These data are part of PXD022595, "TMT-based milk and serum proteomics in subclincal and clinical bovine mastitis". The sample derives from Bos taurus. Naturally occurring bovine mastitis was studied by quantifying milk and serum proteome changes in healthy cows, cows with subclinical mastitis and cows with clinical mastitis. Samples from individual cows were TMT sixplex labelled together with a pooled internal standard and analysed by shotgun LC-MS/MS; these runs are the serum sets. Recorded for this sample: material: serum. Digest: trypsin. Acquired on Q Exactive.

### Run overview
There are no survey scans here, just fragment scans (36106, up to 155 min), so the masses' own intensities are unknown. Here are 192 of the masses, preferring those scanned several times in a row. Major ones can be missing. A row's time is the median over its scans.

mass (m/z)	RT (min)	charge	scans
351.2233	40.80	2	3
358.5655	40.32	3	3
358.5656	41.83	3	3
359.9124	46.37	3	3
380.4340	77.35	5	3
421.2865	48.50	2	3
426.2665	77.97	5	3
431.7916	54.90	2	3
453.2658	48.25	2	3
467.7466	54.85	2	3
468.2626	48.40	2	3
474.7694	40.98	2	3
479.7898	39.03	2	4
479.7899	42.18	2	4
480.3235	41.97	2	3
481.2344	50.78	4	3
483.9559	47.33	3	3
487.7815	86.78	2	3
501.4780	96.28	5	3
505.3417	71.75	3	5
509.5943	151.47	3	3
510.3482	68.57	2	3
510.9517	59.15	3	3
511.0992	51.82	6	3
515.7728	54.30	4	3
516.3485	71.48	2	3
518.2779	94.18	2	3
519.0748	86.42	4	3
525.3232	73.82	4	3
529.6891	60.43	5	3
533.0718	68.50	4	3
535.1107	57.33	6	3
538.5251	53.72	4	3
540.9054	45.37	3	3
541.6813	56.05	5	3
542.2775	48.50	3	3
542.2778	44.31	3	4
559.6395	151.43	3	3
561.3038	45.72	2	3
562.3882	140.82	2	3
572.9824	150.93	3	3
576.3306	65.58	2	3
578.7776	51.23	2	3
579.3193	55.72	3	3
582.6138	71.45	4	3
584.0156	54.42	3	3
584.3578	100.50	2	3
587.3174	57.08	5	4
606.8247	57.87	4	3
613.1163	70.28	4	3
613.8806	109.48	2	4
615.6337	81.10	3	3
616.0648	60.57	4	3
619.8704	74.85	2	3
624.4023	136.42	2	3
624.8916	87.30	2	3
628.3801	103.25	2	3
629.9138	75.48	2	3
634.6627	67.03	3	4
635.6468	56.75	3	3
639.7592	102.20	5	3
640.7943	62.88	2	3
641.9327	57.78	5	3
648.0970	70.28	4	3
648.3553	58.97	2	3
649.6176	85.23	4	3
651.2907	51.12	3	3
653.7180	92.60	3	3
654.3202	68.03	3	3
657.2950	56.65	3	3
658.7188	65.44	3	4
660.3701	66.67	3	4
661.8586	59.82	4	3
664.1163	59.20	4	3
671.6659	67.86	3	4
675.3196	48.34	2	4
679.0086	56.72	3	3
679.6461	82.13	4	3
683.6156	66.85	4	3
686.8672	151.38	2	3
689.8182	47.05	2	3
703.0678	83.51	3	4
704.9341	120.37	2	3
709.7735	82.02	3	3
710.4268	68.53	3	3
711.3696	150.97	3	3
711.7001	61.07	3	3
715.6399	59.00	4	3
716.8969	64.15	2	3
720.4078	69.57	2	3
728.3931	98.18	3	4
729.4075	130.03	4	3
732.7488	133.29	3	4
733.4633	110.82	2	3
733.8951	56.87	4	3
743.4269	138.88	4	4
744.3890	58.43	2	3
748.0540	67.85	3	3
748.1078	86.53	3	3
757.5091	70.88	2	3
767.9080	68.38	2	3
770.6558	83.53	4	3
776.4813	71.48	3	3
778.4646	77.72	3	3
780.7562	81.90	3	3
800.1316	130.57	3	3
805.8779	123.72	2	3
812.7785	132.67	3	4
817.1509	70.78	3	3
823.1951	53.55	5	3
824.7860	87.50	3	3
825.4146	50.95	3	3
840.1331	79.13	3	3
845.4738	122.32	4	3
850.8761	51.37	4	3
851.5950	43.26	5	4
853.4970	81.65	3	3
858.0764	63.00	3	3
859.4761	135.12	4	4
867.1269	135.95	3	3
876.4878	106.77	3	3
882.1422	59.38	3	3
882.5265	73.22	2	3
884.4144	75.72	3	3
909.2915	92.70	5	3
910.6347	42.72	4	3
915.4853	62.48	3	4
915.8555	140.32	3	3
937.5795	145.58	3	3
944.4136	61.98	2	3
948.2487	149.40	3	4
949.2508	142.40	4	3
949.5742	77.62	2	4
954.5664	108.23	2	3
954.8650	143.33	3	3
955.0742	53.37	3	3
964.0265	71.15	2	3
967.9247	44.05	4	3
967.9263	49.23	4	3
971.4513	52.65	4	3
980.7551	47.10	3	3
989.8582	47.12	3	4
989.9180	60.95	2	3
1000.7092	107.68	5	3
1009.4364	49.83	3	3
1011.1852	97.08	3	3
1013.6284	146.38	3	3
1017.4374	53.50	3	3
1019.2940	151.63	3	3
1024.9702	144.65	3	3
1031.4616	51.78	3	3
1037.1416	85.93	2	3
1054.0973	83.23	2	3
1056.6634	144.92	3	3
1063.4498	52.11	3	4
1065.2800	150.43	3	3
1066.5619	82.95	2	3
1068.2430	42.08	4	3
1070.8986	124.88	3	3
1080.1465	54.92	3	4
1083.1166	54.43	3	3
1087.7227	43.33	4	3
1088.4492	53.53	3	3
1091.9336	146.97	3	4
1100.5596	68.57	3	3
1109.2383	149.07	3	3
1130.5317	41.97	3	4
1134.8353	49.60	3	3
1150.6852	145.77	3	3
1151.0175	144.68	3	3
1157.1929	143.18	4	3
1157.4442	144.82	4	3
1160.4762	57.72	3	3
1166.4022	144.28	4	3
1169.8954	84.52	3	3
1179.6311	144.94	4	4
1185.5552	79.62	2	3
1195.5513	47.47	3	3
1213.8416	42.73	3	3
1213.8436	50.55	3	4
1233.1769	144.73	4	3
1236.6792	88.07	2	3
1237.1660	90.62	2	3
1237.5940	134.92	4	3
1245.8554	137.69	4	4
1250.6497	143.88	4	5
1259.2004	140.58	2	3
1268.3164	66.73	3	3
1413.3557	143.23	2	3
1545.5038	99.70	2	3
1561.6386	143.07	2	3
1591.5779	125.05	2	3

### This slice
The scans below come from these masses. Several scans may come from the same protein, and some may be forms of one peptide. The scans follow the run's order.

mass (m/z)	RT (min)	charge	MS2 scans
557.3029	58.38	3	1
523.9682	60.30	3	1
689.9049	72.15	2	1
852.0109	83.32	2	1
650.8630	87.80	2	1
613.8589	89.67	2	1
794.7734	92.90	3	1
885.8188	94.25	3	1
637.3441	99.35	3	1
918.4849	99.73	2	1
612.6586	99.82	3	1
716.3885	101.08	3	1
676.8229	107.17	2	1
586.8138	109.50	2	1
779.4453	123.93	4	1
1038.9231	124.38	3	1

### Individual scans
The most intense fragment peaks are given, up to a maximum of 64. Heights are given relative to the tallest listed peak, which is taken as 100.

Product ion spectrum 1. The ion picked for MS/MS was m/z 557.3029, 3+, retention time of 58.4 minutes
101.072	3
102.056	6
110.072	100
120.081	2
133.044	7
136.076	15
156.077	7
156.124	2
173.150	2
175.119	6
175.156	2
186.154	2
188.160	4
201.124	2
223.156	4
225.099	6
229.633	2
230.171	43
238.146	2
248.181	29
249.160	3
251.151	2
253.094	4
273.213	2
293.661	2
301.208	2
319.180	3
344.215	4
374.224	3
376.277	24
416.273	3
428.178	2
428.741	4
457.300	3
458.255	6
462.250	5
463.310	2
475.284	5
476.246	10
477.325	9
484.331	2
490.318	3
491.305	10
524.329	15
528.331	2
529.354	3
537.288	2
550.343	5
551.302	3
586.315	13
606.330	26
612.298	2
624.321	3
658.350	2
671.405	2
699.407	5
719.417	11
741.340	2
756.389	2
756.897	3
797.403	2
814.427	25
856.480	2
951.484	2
Identified fragments:
y1 +K[TMT6plex]	376.277
y2 +D	491.305
y3 +D	606.330
y4 +I	719.417
y5 +H	856.480
y5++	428.741
b1 +[TMT6plex]-N	344.215
b2 +N	458.255
b3 +Q	586.315
b4 +I	699.407
b5 +D	814.427
b6 +H	951.484
b6++	476.246
b5-NH3	797.403
a4	671.405
prec-H2O+++	551.302
int. HI-CO	223.156
int. DH-CO	225.099
int. HI	251.151
int. DH	253.094
imm(Q)	101.072
imm(H)	110.072
tag ion	230.171
Leading candidate: [TMT6plex]-NNQIDHIDDK[TMT6plex]
Reliability: very high, 99%
Not ruled out: none
Protein: Lumican (LUM, Q05443)

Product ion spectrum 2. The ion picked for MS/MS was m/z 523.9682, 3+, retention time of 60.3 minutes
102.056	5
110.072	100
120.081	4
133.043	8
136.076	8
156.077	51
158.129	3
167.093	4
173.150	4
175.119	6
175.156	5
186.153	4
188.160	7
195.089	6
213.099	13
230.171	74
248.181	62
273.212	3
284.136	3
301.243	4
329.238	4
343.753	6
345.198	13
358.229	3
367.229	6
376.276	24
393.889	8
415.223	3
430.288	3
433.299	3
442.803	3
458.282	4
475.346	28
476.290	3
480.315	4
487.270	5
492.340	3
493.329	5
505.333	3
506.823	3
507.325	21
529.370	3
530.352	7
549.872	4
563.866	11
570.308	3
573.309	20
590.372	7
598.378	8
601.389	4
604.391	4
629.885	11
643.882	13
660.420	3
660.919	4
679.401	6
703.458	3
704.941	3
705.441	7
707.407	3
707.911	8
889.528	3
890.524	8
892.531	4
Identified fragments:
y1 +H	156.077
y2 +G	213.099
y3 +A	284.136
b1 +[TMT6plex]-V	329.238
b2++ +K[TMT6plex]	343.753
b4++ +PT	442.803
b5++ +E	507.325
b6++ +L	563.866
b7++ +C[Carbamidomethyl]	643.882
b8++ +A	679.401
b9++ +G	707.911
y2-H2O	195.089
a1	301.243
imm(E)	102.056
imm(H)	110.072
imm(C(cam))	133.043
tag ion	230.171
Leading candidate: [TMT6plex]-VK[TMT6plex]PTELC[Carbamidomethyl]AGH
Reliability: very high, 99%
Not ruled out: none
Protein: Plasminogen (PLG, P06868)

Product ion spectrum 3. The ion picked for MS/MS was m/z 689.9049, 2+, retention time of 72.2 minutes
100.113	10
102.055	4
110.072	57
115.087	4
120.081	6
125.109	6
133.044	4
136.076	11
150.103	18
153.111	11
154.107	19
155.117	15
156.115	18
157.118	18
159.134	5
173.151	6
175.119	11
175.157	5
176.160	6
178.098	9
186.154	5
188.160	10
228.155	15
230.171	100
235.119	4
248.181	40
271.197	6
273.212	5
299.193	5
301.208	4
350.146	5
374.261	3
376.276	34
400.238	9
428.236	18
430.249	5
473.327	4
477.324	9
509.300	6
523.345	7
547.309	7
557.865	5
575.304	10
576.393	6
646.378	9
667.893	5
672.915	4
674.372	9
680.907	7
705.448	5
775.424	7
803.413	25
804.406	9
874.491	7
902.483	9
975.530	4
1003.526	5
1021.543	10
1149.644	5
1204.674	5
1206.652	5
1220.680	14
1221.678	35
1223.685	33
Identified fragments:
y1 +K[TMT6plex]	376.276
y3 +SI	576.393
b1 +[TMT6plex]-A	301.208
b2 +E	430.249
b4 +IM	674.372
b5 +E	803.413
b7 +SI	1003.526
a1	273.212
a4	646.378
a5	775.424
prec-H2O++	680.907
imm(E)	102.055
tag ion	230.171
Leading candidate: [TMT6plex]-AEIMESIK[TMT6plex]
Reliability: high, 90%
Not ruled out: none
Protein: Structural maintenance of chromosomes protein 1A (SMC1A, O97593)

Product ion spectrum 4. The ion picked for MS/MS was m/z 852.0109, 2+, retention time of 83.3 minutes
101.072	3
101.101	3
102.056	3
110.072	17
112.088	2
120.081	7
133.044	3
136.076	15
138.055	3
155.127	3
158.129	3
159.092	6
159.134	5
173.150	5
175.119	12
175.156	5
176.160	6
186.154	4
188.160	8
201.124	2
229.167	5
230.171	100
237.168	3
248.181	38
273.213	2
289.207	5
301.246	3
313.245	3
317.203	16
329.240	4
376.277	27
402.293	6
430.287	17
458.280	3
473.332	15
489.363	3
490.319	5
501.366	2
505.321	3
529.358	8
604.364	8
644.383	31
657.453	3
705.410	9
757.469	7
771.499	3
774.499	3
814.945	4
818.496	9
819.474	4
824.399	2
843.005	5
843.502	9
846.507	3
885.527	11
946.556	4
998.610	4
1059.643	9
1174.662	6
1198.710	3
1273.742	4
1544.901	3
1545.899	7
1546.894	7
Identified fragments:
y1 +K[TMT6plex]	376.277
y2 +N	490.319
y3 +N	604.364
y4 +T	705.410
y5 +L	818.496
y6 +Q	946.556
y7 +L	1059.643
y8 +D	1174.662
y9 +V	1273.742
b1 +[TMT6plex]-S	317.203
b2 +L	430.287
b3 +V	529.358
b4 +D	644.383
b5 +L	757.469
b6 +Q	885.527
b7 +L	998.610
a1	289.207
a2	402.293
a3	501.366
prec-H2O++	843.005
prec-NH3++	843.502
imm(Q)	101.072
tag ion	230.171
Leading candidate: [TMT6plex]-SLVDLQLTNNK[TMT6plex]
Reliability: very high, 99%
Not ruled out: none
Protein: Lumican (LUM, Q05443)

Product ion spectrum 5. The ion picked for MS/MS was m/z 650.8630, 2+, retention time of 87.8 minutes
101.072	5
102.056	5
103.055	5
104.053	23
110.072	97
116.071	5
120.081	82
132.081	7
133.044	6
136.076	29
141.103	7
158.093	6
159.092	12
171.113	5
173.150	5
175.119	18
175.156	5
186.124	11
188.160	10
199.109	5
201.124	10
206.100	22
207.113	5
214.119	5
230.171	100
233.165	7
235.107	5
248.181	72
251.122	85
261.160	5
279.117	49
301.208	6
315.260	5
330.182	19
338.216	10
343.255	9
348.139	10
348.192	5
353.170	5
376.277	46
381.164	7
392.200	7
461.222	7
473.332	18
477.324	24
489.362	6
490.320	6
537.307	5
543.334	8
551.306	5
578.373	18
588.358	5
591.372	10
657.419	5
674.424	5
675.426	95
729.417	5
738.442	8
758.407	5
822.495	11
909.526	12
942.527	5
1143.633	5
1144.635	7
Identified fragments:
y1 +K[TMT6plex]	376.277
y2 +T	477.324
y3 +T	578.373
y4 +P	675.426
y4++	338.216
y5 +F	822.495
y6 +S	909.526
b2 +MF	279.117
b3 +L	392.200
y4-H2O	657.419
b4-H2O	461.222
a2	251.122
int. PT-CO	171.113
int. PT	199.109
int. LS	201.124
int. SF-CO	207.113
int. FL-CO	233.165
int. SF	235.107
int. FL	261.160
int. FLS-H2O	330.182
int. FLS	348.192
imm(M)	104.053
imm(F)	120.081
tag ion	230.171
Leading candidate: MFLSFPTTK[TMT6plex]
Reliability: very high, 99%
Not ruled out: none
Protein: Hemoglobin subunit alpha (HBA, P01966) (or a close relative)

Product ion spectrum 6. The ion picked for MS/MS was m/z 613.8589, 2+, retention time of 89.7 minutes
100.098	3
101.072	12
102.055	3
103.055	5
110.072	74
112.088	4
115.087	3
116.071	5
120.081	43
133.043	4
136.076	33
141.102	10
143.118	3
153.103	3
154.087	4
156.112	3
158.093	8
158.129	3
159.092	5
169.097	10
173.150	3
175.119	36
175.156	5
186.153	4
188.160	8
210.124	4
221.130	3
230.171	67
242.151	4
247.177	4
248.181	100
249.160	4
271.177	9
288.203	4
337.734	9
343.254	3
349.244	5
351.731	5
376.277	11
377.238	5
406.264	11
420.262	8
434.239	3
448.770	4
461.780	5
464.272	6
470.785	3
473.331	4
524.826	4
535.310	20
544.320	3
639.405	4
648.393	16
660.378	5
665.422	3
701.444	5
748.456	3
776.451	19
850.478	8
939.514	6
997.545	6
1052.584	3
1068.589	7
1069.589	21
Identified fragments:
y1 +R	175.119
y2 +L	288.203
y7	850.478
b1 +[TMT6plex]-F	377.238
b2 +S	464.272
b3 +A	535.310
b4 +L	648.393
b5 +Q	776.451
b6 +Y	939.514
y1-NH3	158.093
y2-NH3	271.177
y3-NH3	434.239
a1	349.244
a5	748.456
imm(Q)	101.072
imm(R-NH3)	112.088
imm(F)	120.081
imm(Y)	136.076
tag ion	230.171
Leading candidate: [TMT6plex]-FSALQYLR
Reliability: very high, 99%
Not ruled out: none
Protein: Lumican (LUM, Q05443)

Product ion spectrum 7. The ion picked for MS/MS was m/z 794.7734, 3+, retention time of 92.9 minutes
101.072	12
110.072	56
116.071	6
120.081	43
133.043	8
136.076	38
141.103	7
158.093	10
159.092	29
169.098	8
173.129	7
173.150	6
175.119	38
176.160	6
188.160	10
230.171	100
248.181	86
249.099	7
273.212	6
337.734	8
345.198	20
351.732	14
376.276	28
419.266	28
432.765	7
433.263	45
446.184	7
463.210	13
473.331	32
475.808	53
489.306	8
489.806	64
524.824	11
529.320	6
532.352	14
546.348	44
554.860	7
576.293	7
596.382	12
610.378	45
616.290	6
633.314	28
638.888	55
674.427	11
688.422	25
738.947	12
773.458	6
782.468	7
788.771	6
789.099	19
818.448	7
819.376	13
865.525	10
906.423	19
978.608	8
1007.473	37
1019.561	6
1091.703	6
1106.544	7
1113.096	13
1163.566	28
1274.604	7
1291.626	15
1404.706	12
Identified fragments:
y1 +R	175.119
y4 +GC[Carbamidomethyl]A	463.210
y5 +L	576.293
y6 +G	633.314
y8 +SW	906.423
y9 +T	1007.473
y10 +V	1106.544
y11 +G	1163.566
y12 +Q	1291.626
y13 +L	1404.706
y16++ +K[TMT6plex]YI	1019.561
b1 +[TMT6plex]-D	345.198
b2++ +K[TMT6plex]	351.732
b3 +Y	865.525
b3++	433.263
b4 +I	978.608
b4++	489.806
b5++ +L	546.348
b6++ +Q	610.378
b7++ +G	638.888
b8++ +V	688.422
b9++ +T	738.947
b10++ +S	782.468
y1-NH3	158.093
y4-NH3	446.184
y6-NH3	616.290
y12-NH3	1274.604
b10-H2O++	773.458
prec-H2O+++	788.771
prec-NH3+++	789.099
imm(Q)	101.072
imm(C(cam))	133.043
imm(Y)	136.076
imm(W)	159.092
tag ion	230.171
Leading candidate: [TMT6plex]-DK[TMT6plex]YILQGVTSWGLGC[Carbamidomethyl]AR
Reliability: very high, 99%
Not ruled out: none
Protein: Plasminogen (PLG, P06868)

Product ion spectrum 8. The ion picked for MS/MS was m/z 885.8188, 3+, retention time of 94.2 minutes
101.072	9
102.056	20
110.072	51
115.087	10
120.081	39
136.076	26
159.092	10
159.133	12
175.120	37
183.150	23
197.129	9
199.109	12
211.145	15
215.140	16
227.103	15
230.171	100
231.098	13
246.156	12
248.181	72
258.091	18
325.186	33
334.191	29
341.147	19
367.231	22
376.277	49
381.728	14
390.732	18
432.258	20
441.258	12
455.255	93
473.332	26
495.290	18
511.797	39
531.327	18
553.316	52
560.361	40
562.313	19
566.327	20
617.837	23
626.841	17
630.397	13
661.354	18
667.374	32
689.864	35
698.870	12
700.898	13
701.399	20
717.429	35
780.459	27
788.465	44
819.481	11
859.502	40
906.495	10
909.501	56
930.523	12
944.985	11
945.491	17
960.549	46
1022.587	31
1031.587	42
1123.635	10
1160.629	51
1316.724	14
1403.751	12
Identified fragments:
y1 +R	175.120
y2 +A	246.156
y4 +SV	432.258
y5 +V	531.327
y6 +V	630.397
y7 +S	717.429
y8 +A	788.465
y9 +A	859.502
y10 +T	960.549
y11 +A	1031.587
y12 +E	1160.629
y14 +GV	1316.724
y15 +S	1403.751
b1 +[TMT6plex]-H	367.231
b2 +Q	495.290
b3 +A	566.327
b4 +T	667.374
b4++	334.191
b5 +L	780.459
b5++	390.732
b6 +E	909.501
b6++	455.255
b7 +L	1022.587
b7++	511.797
b8 +T	1123.635
b9++ +E	626.841
b11++ +SG	698.870
b4-H2O++	325.186
b5-H2O++	381.728
b8-H2O++	553.316
b9-H2O++	617.837
b10-H2O++	661.354
b11-H2O++	689.864
int. TL-H2O	197.129
int. TL	215.140
int. TE	231.098
imm(Q)	101.072
imm(E)	102.056
imm(H)	110.072
tag ion	230.171
Leading candidate: [TMT6plex]-HQATLELTESGVEATAASVVSVAR
Reliability: high, 90%
Not ruled out: none
Protein: a variant or close relative of Factor XIIa inhibitor (P50448)

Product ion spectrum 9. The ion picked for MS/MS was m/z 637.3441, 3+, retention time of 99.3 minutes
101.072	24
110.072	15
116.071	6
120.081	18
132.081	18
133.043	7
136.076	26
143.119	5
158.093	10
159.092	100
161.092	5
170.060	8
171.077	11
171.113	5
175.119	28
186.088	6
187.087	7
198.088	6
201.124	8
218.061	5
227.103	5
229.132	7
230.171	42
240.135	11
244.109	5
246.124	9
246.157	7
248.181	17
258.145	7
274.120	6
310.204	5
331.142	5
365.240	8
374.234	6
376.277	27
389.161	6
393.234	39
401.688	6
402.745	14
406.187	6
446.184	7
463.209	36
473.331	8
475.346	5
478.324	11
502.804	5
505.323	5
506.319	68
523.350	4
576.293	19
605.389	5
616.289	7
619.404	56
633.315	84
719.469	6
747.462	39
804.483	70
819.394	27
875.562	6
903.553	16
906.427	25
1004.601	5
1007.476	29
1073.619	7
Against scan 7, the neutral mass is about 472.29 Da lighter. The peaks in common include that scan's y1, y4, y5, y6, y8 and y9. Moved by the same mass: that scan's b3 to 393.234 (b1 here), b4 to 506.319 (b2 here).
Identified fragments:
y1 +R	175.119
y2 +A	246.157
y3 +C[Carbamidomethyl]	406.187
y4 +G	463.209
y5 +L	576.293
y6 +G	633.315
y7 +W	819.394
y8 +S	906.427
y9 +T	1007.476
b1 +[TMT6plex]-Y	393.234
b2 +I	506.319
b3 +L	619.404
b4 +Q	747.462
b5 +G	804.483
b6 +V	903.553
b7 +T	1004.601
y1-NH3	158.093
y2-NH3	229.132
y3-NH3	389.161
y4-NH3	446.184
y6-NH3	616.289
y7-NH3++	401.688
b8-H2O	1073.619
a1	365.240
a2	478.324
a4	719.469
a6	875.562
int. GL-CO	143.119
int. GL	171.113
int. QG	186.088
int. VT	201.124
int. GC[Carbamidomethyl]	218.061
int. GVT-H2O	240.135
int. WG	244.109
int. SW-CO	246.124
int. GVT	258.145
int. SW	274.120
int. SWG	331.142
imm(Q)	101.072
imm(C(cam))	133.043
imm(Y)	136.076
imm(W)	159.092
tag ion	230.171
Leading candidate: [TMT6plex]-YILQGVTSWGLGC[Carbamidomethyl]AR
Reliability: very high, 99%
Not ruled out: none
Protein: Plasminogen (PLG, P06868)

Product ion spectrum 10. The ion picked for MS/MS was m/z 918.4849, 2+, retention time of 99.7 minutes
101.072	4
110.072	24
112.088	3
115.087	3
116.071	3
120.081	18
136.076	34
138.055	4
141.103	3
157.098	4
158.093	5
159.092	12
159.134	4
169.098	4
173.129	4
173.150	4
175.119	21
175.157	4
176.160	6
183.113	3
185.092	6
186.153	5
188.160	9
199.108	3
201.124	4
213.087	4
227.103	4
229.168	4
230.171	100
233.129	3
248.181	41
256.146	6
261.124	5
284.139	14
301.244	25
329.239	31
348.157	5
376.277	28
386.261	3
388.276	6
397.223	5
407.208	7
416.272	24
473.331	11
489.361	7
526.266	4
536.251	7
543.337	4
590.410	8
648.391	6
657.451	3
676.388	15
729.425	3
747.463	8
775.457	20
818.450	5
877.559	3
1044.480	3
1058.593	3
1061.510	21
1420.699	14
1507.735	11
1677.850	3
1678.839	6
Identified fragments:
y1 +R	175.119
y3 +TM	407.208
y4 +E	536.251
y8	1061.510
y11 +PYV	1420.699
y12 +S	1507.735
b1 +[TMT6plex]-V	329.239
b2 +S	416.272
b4 +PY	676.388
b5 +V	775.457
b7 +PW	1058.593
y1-NH3	158.093
y8-NH3	1044.480
a1	301.244
a2	388.276
a4	648.391
a5	747.463
int. SPY	348.157
int. PWI	397.223
int. PWIE	526.266
imm(R-NH3)	112.088
imm(Y)	136.076
imm(W)	159.092
tag ion	230.171
Leading candidate: [TMT6plex]-VSPYVPWIEETMR
Reliability: very high, 99%
Not ruled out: none
Protein: Plasminogen (PLG, P06868)

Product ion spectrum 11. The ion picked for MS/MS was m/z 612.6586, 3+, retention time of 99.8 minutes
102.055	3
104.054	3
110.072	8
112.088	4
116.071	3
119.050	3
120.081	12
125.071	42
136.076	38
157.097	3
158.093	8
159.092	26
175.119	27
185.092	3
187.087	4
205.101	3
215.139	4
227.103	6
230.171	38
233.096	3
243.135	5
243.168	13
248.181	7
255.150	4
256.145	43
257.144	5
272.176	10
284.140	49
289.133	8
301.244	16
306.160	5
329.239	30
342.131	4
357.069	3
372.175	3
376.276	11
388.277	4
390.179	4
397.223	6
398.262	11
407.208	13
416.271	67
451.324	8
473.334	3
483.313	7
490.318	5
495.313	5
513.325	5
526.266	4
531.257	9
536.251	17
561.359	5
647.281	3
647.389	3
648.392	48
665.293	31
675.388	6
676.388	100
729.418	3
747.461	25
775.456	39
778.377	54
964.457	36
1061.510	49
The same neutral mass as scan 10, at another charge and at about the same time. Shared peaks include scan 10's b1, b2, b4, b5, y1, y3, y4 and y8.
Identified fragments:
y1 +R	175.119
y2 +M	306.160
y3 +T	407.208
y4 +E	536.251
y5 +E	665.293
y6 +I	778.377
y7 +W	964.457
y8 +P	1061.510
y8++	531.257
b1 +[TMT6plex]-V	329.239
b2 +S	416.271
b3 +P	513.325
b4 +Y	676.388
b5 +V	775.456
y1-NH3	158.093
y2-NH3	289.133
y3-NH3	390.179
y5-H2O	647.281
b2-H2O	398.262
b3-H2O	495.313
a1	301.244
a2	388.277
a4	648.392
a5	747.461
int. SP-CO	157.097
int. SP	185.092
int. TM-CO	205.101
int. IE-CO	215.139
int. TM	233.096
int. IE	243.135
int. PW-CO	256.145
int. PW	284.140
int. IEE	372.175
int. PWI	397.223
int. PWIE	526.266
imm(E)	102.055
imm(M)	104.054
imm(R-NH3)	112.088
imm(Y)	136.076
imm(W)	159.092
tag ion	230.171
Leading candidate: [TMT6plex]-VSPYVPWIEETMR
Reliability: very high, 99%
Not ruled out: none
Protein: Plasminogen (PLG, P06868)

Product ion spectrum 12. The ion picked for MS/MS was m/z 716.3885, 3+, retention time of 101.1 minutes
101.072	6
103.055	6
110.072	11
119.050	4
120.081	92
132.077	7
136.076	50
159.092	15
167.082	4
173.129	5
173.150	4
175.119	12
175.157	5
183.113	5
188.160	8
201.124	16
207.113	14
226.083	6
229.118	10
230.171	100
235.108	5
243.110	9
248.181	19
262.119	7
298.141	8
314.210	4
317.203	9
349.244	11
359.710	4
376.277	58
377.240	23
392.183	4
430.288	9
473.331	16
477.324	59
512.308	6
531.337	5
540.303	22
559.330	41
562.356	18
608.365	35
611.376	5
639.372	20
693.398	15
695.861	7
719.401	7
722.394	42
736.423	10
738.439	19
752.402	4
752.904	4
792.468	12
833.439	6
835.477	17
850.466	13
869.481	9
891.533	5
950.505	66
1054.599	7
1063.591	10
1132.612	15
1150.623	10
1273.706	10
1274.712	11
Identified fragments:
y1 +K[TMT6plex]	376.277
y2 +T	477.324
y3 +M	608.365
y4 +Q	736.423
y5 +N	850.466
b1 +[TMT6plex]-S	317.203
b2 +L	430.288
b3 +E	559.330
b4 +Y	722.394
b5 +L	835.477
b6 +D	950.505
b7 +L	1063.591
b8 +S	1150.623
y4-NH3	719.401
y4-H2O++	359.710
y5-NH3	833.439
b8-H2O	1132.612
a3	531.337
int. LS-CO	173.129
int. LS-H2O	183.113
int. LS	201.124
int. SF-CO	207.113
int. LD	229.118
int. SF	235.108
int. NQ	243.110
int. FN	262.119
int. YLD	392.183
imm(Q)	101.072
imm(F)	120.081
imm(Y)	136.076
tag ion	230.171
Leading candidate: [TMT6plex]-SLEYLDLSFNQMTK[TMT6plex]
Reliability: very high, 99%
Not ruled out: none
Protein: Lumican (LUM, Q05443)
Another precursor seems to contribute: [TMT6plex]-FYVVMWK[TMT6plex] (2+, m/z 715.92): b2 540.303, y2 562.356, b3 639.372, y3 693.398, b4 738.439, y4 792.468, b5 869.481, y5 891.533, y6 1054.599

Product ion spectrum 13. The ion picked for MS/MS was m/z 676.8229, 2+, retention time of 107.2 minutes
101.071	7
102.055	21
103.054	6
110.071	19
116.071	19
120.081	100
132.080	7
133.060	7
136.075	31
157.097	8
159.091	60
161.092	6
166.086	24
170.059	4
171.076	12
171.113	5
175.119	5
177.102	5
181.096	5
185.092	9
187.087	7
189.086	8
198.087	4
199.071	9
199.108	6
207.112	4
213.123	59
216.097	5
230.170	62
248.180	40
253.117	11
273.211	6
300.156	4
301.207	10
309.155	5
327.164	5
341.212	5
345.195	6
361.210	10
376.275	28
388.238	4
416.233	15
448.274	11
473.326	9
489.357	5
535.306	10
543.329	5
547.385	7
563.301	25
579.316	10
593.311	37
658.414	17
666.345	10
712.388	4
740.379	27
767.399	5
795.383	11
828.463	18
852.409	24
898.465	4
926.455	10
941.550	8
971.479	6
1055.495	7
Identified fragments:
y1 +F	166.086
y2 +S	253.117
b1 +[TMT6plex]-A	301.207
b2 +F	448.274
b3 +M	579.316
b4 +S	666.345
b5 +E	795.383
b6 +G	852.409
a1	273.211
imm(E)	102.055
imm(F)	120.081
tag ion	230.170
Leading candidate: [TMT6plex]-AFMSEGFTSF
Reliability: high, 90%
Not ruled out: none
Protein: Factor XIIa inhibitor (P50448)

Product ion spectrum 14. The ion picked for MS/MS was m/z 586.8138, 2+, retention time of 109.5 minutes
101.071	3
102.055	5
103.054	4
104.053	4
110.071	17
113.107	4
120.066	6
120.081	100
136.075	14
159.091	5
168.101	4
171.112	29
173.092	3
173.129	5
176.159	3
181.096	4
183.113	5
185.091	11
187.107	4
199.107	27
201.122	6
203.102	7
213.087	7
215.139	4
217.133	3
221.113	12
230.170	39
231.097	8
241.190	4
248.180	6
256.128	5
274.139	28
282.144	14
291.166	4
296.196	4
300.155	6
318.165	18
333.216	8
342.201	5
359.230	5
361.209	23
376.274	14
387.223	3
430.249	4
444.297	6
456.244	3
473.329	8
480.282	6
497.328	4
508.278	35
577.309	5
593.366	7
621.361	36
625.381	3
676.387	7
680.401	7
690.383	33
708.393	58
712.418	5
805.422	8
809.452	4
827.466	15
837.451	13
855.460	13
Identified fragments:
y1 +T	120.066
y2 +T	221.113
y3 +P	318.165
b1 +[TMT6plex]-M	361.209
b2 +F	508.278
b3 +L	621.361
b4 +S	708.393
b5 +F	855.460
y1-H2O	102.055
y2-H2O	203.102
y3-H2O	300.155
b4-H2O	690.383
b5-H2O	837.451
a1	333.216
a2	480.282
a3	593.366
a4	680.401
a5	827.466
int. PT-CO	171.112
int. LS-CO	173.129
int. PT-H2O	181.096
int. LS-H2O	183.113
int. PT	199.107
int. LS	201.122
imm(M)	104.053
imm(F)	120.081
tag ion	230.170
Leading candidate: [TMT6plex]-MFLSFPTT
Reliability: very high, 99%
Not ruled out: none
Protein: Hemoglobin subunit alpha (HBA, P01966) (or a close relative)

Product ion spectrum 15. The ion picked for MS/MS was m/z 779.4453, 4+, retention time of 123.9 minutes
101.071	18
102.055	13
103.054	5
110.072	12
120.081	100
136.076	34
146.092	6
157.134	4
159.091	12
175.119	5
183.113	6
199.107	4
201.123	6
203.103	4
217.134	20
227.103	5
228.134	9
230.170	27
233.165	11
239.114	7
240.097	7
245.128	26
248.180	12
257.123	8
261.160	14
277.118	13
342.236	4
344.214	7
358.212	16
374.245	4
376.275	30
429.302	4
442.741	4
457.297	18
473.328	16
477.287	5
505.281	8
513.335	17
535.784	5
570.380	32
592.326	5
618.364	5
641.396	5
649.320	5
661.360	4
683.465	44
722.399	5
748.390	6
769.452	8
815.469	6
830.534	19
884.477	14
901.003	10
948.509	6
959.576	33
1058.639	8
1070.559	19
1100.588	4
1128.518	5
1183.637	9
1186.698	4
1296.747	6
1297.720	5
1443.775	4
Identified fragments:
y1 +K[TMT6plex]	376.275
y2 +H	513.335
y3 +Q	641.396
y4 +Q	769.452
y5 +D	884.477
y5++	442.741
y6 +W	1070.559
y6++	535.784
y7 +L	1183.637
y7++	592.326
y9++ +FL	722.399
y12++ +PFL	901.003
b1 +[TMT6plex]-N	344.214
b2 +L	457.297
b3 +L	570.380
b4 +L	683.465
b5 +F	830.534
b6 +E	959.576
b7 +V	1058.639
b8 +Q	1186.698
a2	429.302
int. PF-CO	217.134
int. VQ	228.134
int. LF-CO	233.165
int. PF	245.128
int. QQ	257.123
int. LF	261.160
int. FE	277.118
int. PFL	358.212
int. LLF	374.245
int. PFLF	505.281
int. PFLFL	618.364
imm(Q)	101.071
imm(E)	102.055
imm(H)	110.072
imm(F)	120.081
imm(W)	159.091
tag ion	230.170
Leading candidate: [TMT6plex]-NLLLFEVQQPFLFLLWDQQHK[TMT6plex]
Reliability: very high, 99%
Not ruled out: none
Protein: Factor XIIa inhibitor (P50448)

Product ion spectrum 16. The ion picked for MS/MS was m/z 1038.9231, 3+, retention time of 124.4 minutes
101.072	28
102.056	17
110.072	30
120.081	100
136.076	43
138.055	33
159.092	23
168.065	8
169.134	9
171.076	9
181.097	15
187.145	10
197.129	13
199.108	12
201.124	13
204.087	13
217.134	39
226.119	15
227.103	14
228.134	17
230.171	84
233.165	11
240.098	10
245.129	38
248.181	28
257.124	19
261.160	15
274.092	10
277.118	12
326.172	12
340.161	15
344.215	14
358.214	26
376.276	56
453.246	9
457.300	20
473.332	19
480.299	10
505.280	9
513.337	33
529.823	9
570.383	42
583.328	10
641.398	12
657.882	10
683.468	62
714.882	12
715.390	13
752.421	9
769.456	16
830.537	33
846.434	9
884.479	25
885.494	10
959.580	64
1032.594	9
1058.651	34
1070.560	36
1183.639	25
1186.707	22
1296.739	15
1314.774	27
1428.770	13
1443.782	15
The same neutral mass as scan 15, at another charge and at about the same time. Recurring here: scan 15's b8, y1, y2, y3, y4, y5, y6 and y7.
Identified fragments:
y1 +K[TMT6plex]	376.276
y2 +H	513.337
y3 +Q	641.398
y4 +Q	769.456
y5 +D	884.479
y6 +W	1070.560
y7 +L	1183.639
y8 +L	1296.739
y9 +F	1443.782
b1 +[TMT6plex]-N	344.215
b2 +L	457.300
b3 +L	570.383
b4 +L	683.468
b5 +F	830.537
b6 +E	959.580
b7 +V	1058.651
b8 +Q	1186.707
b9 +Q	1314.774
y4-NH3	752.421
y7-H2O++	583.328
int. PF-CO	217.134
int. QP	226.119
int. VQ	228.134
int. LF-CO	233.165
int. PF	245.129
int. QQ	257.124
int. LF	261.160
int. FE	277.118
int. PFL	358.214
int. VQQP	453.246
int. PFLF	505.280
imm(Q)	101.072
imm(E)	102.056
imm(H)	110.072
imm(F)	120.081
imm(W)	159.092
tag ion	230.171
Leading candidate: [TMT6plex]-NLLLFEVQQPFLFLLWDQQHK[TMT6plex]
Reliability: very high, 99%
Not ruled out: none
Protein: Factor XIIa inhibitor (P50448)

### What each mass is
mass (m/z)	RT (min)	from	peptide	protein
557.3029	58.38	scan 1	[TMT6plex]-NNQIDHIDDK[TMT6plex]	LUM
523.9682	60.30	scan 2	[TMT6plex]-VK[TMT6plex]PTELC[Carbamidomethyl]AGH	PLG
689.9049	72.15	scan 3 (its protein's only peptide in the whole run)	[TMT6plex]-AEIMESIK[TMT6plex]	SMC1A (rests on one peptide)
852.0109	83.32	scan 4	[TMT6plex]-SLVDLQLTNNK[TMT6plex]	LUM
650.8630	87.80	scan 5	MFLSFPTTK[TMT6plex]	HBA (or a close relative)
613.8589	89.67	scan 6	[TMT6plex]-FSALQYLR	LUM
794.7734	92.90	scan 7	[TMT6plex]-DK[TMT6plex]YILQGVTSWGLGC[Carbamidomethyl]AR	PLG
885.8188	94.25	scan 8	[TMT6plex]-HQATLELTESGVEATAASVVSVAR	a variant or close relative of Factor XIIa inhibitor (P50448)
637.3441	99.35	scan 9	[TMT6plex]-YILQGVTSWGLGC[Carbamidomethyl]AR	PLG
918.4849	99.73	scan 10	[TMT6plex]-VSPYVPWIEETMR	PLG
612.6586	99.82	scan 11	[TMT6plex]-VSPYVPWIEETMR	PLG
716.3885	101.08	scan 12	[TMT6plex]-SLEYLDLSFNQMTK[TMT6plex]	LUM
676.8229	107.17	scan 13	[TMT6plex]-AFMSEGFTSF	Factor XIIa inhibitor (P50448)
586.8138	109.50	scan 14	[TMT6plex]-MFLSFPTT	HBA (or a close relative)
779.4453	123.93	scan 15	[TMT6plex]-NLLLFEVQQPFLFLLWDQQHK[TMT6plex]	Factor XIIa inhibitor (P50448)
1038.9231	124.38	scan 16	[TMT6plex]-NLLLFEVQQPFLFLLWDQQHK[TMT6plex]	Factor XIIa inhibitor (P50448)

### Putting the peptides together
- Scans 1, 4, 6 and 12: 4 peptides of Lumican (LUM, Q05443). These scans cover residues 79-88, 142-152, 189-202 and 232-239 of its 342 residues.
- Scans 2, 7, 9, 10 and 11: 4 peptides of Plasminogen (PLG, P06868). These scans cover residues 741-750, 772-788 and 798-810 of its 812 residues.
- Scans 5 and 14: 2 peptides of Hemoglobin subunit alpha (HBA, P01966). These scans cover residues 33-41 of its 142 residues.
- Scans 8, 13, 15 and 16: 3 peptides of Factor XIIa inhibitor (P50448) or of its close relatives.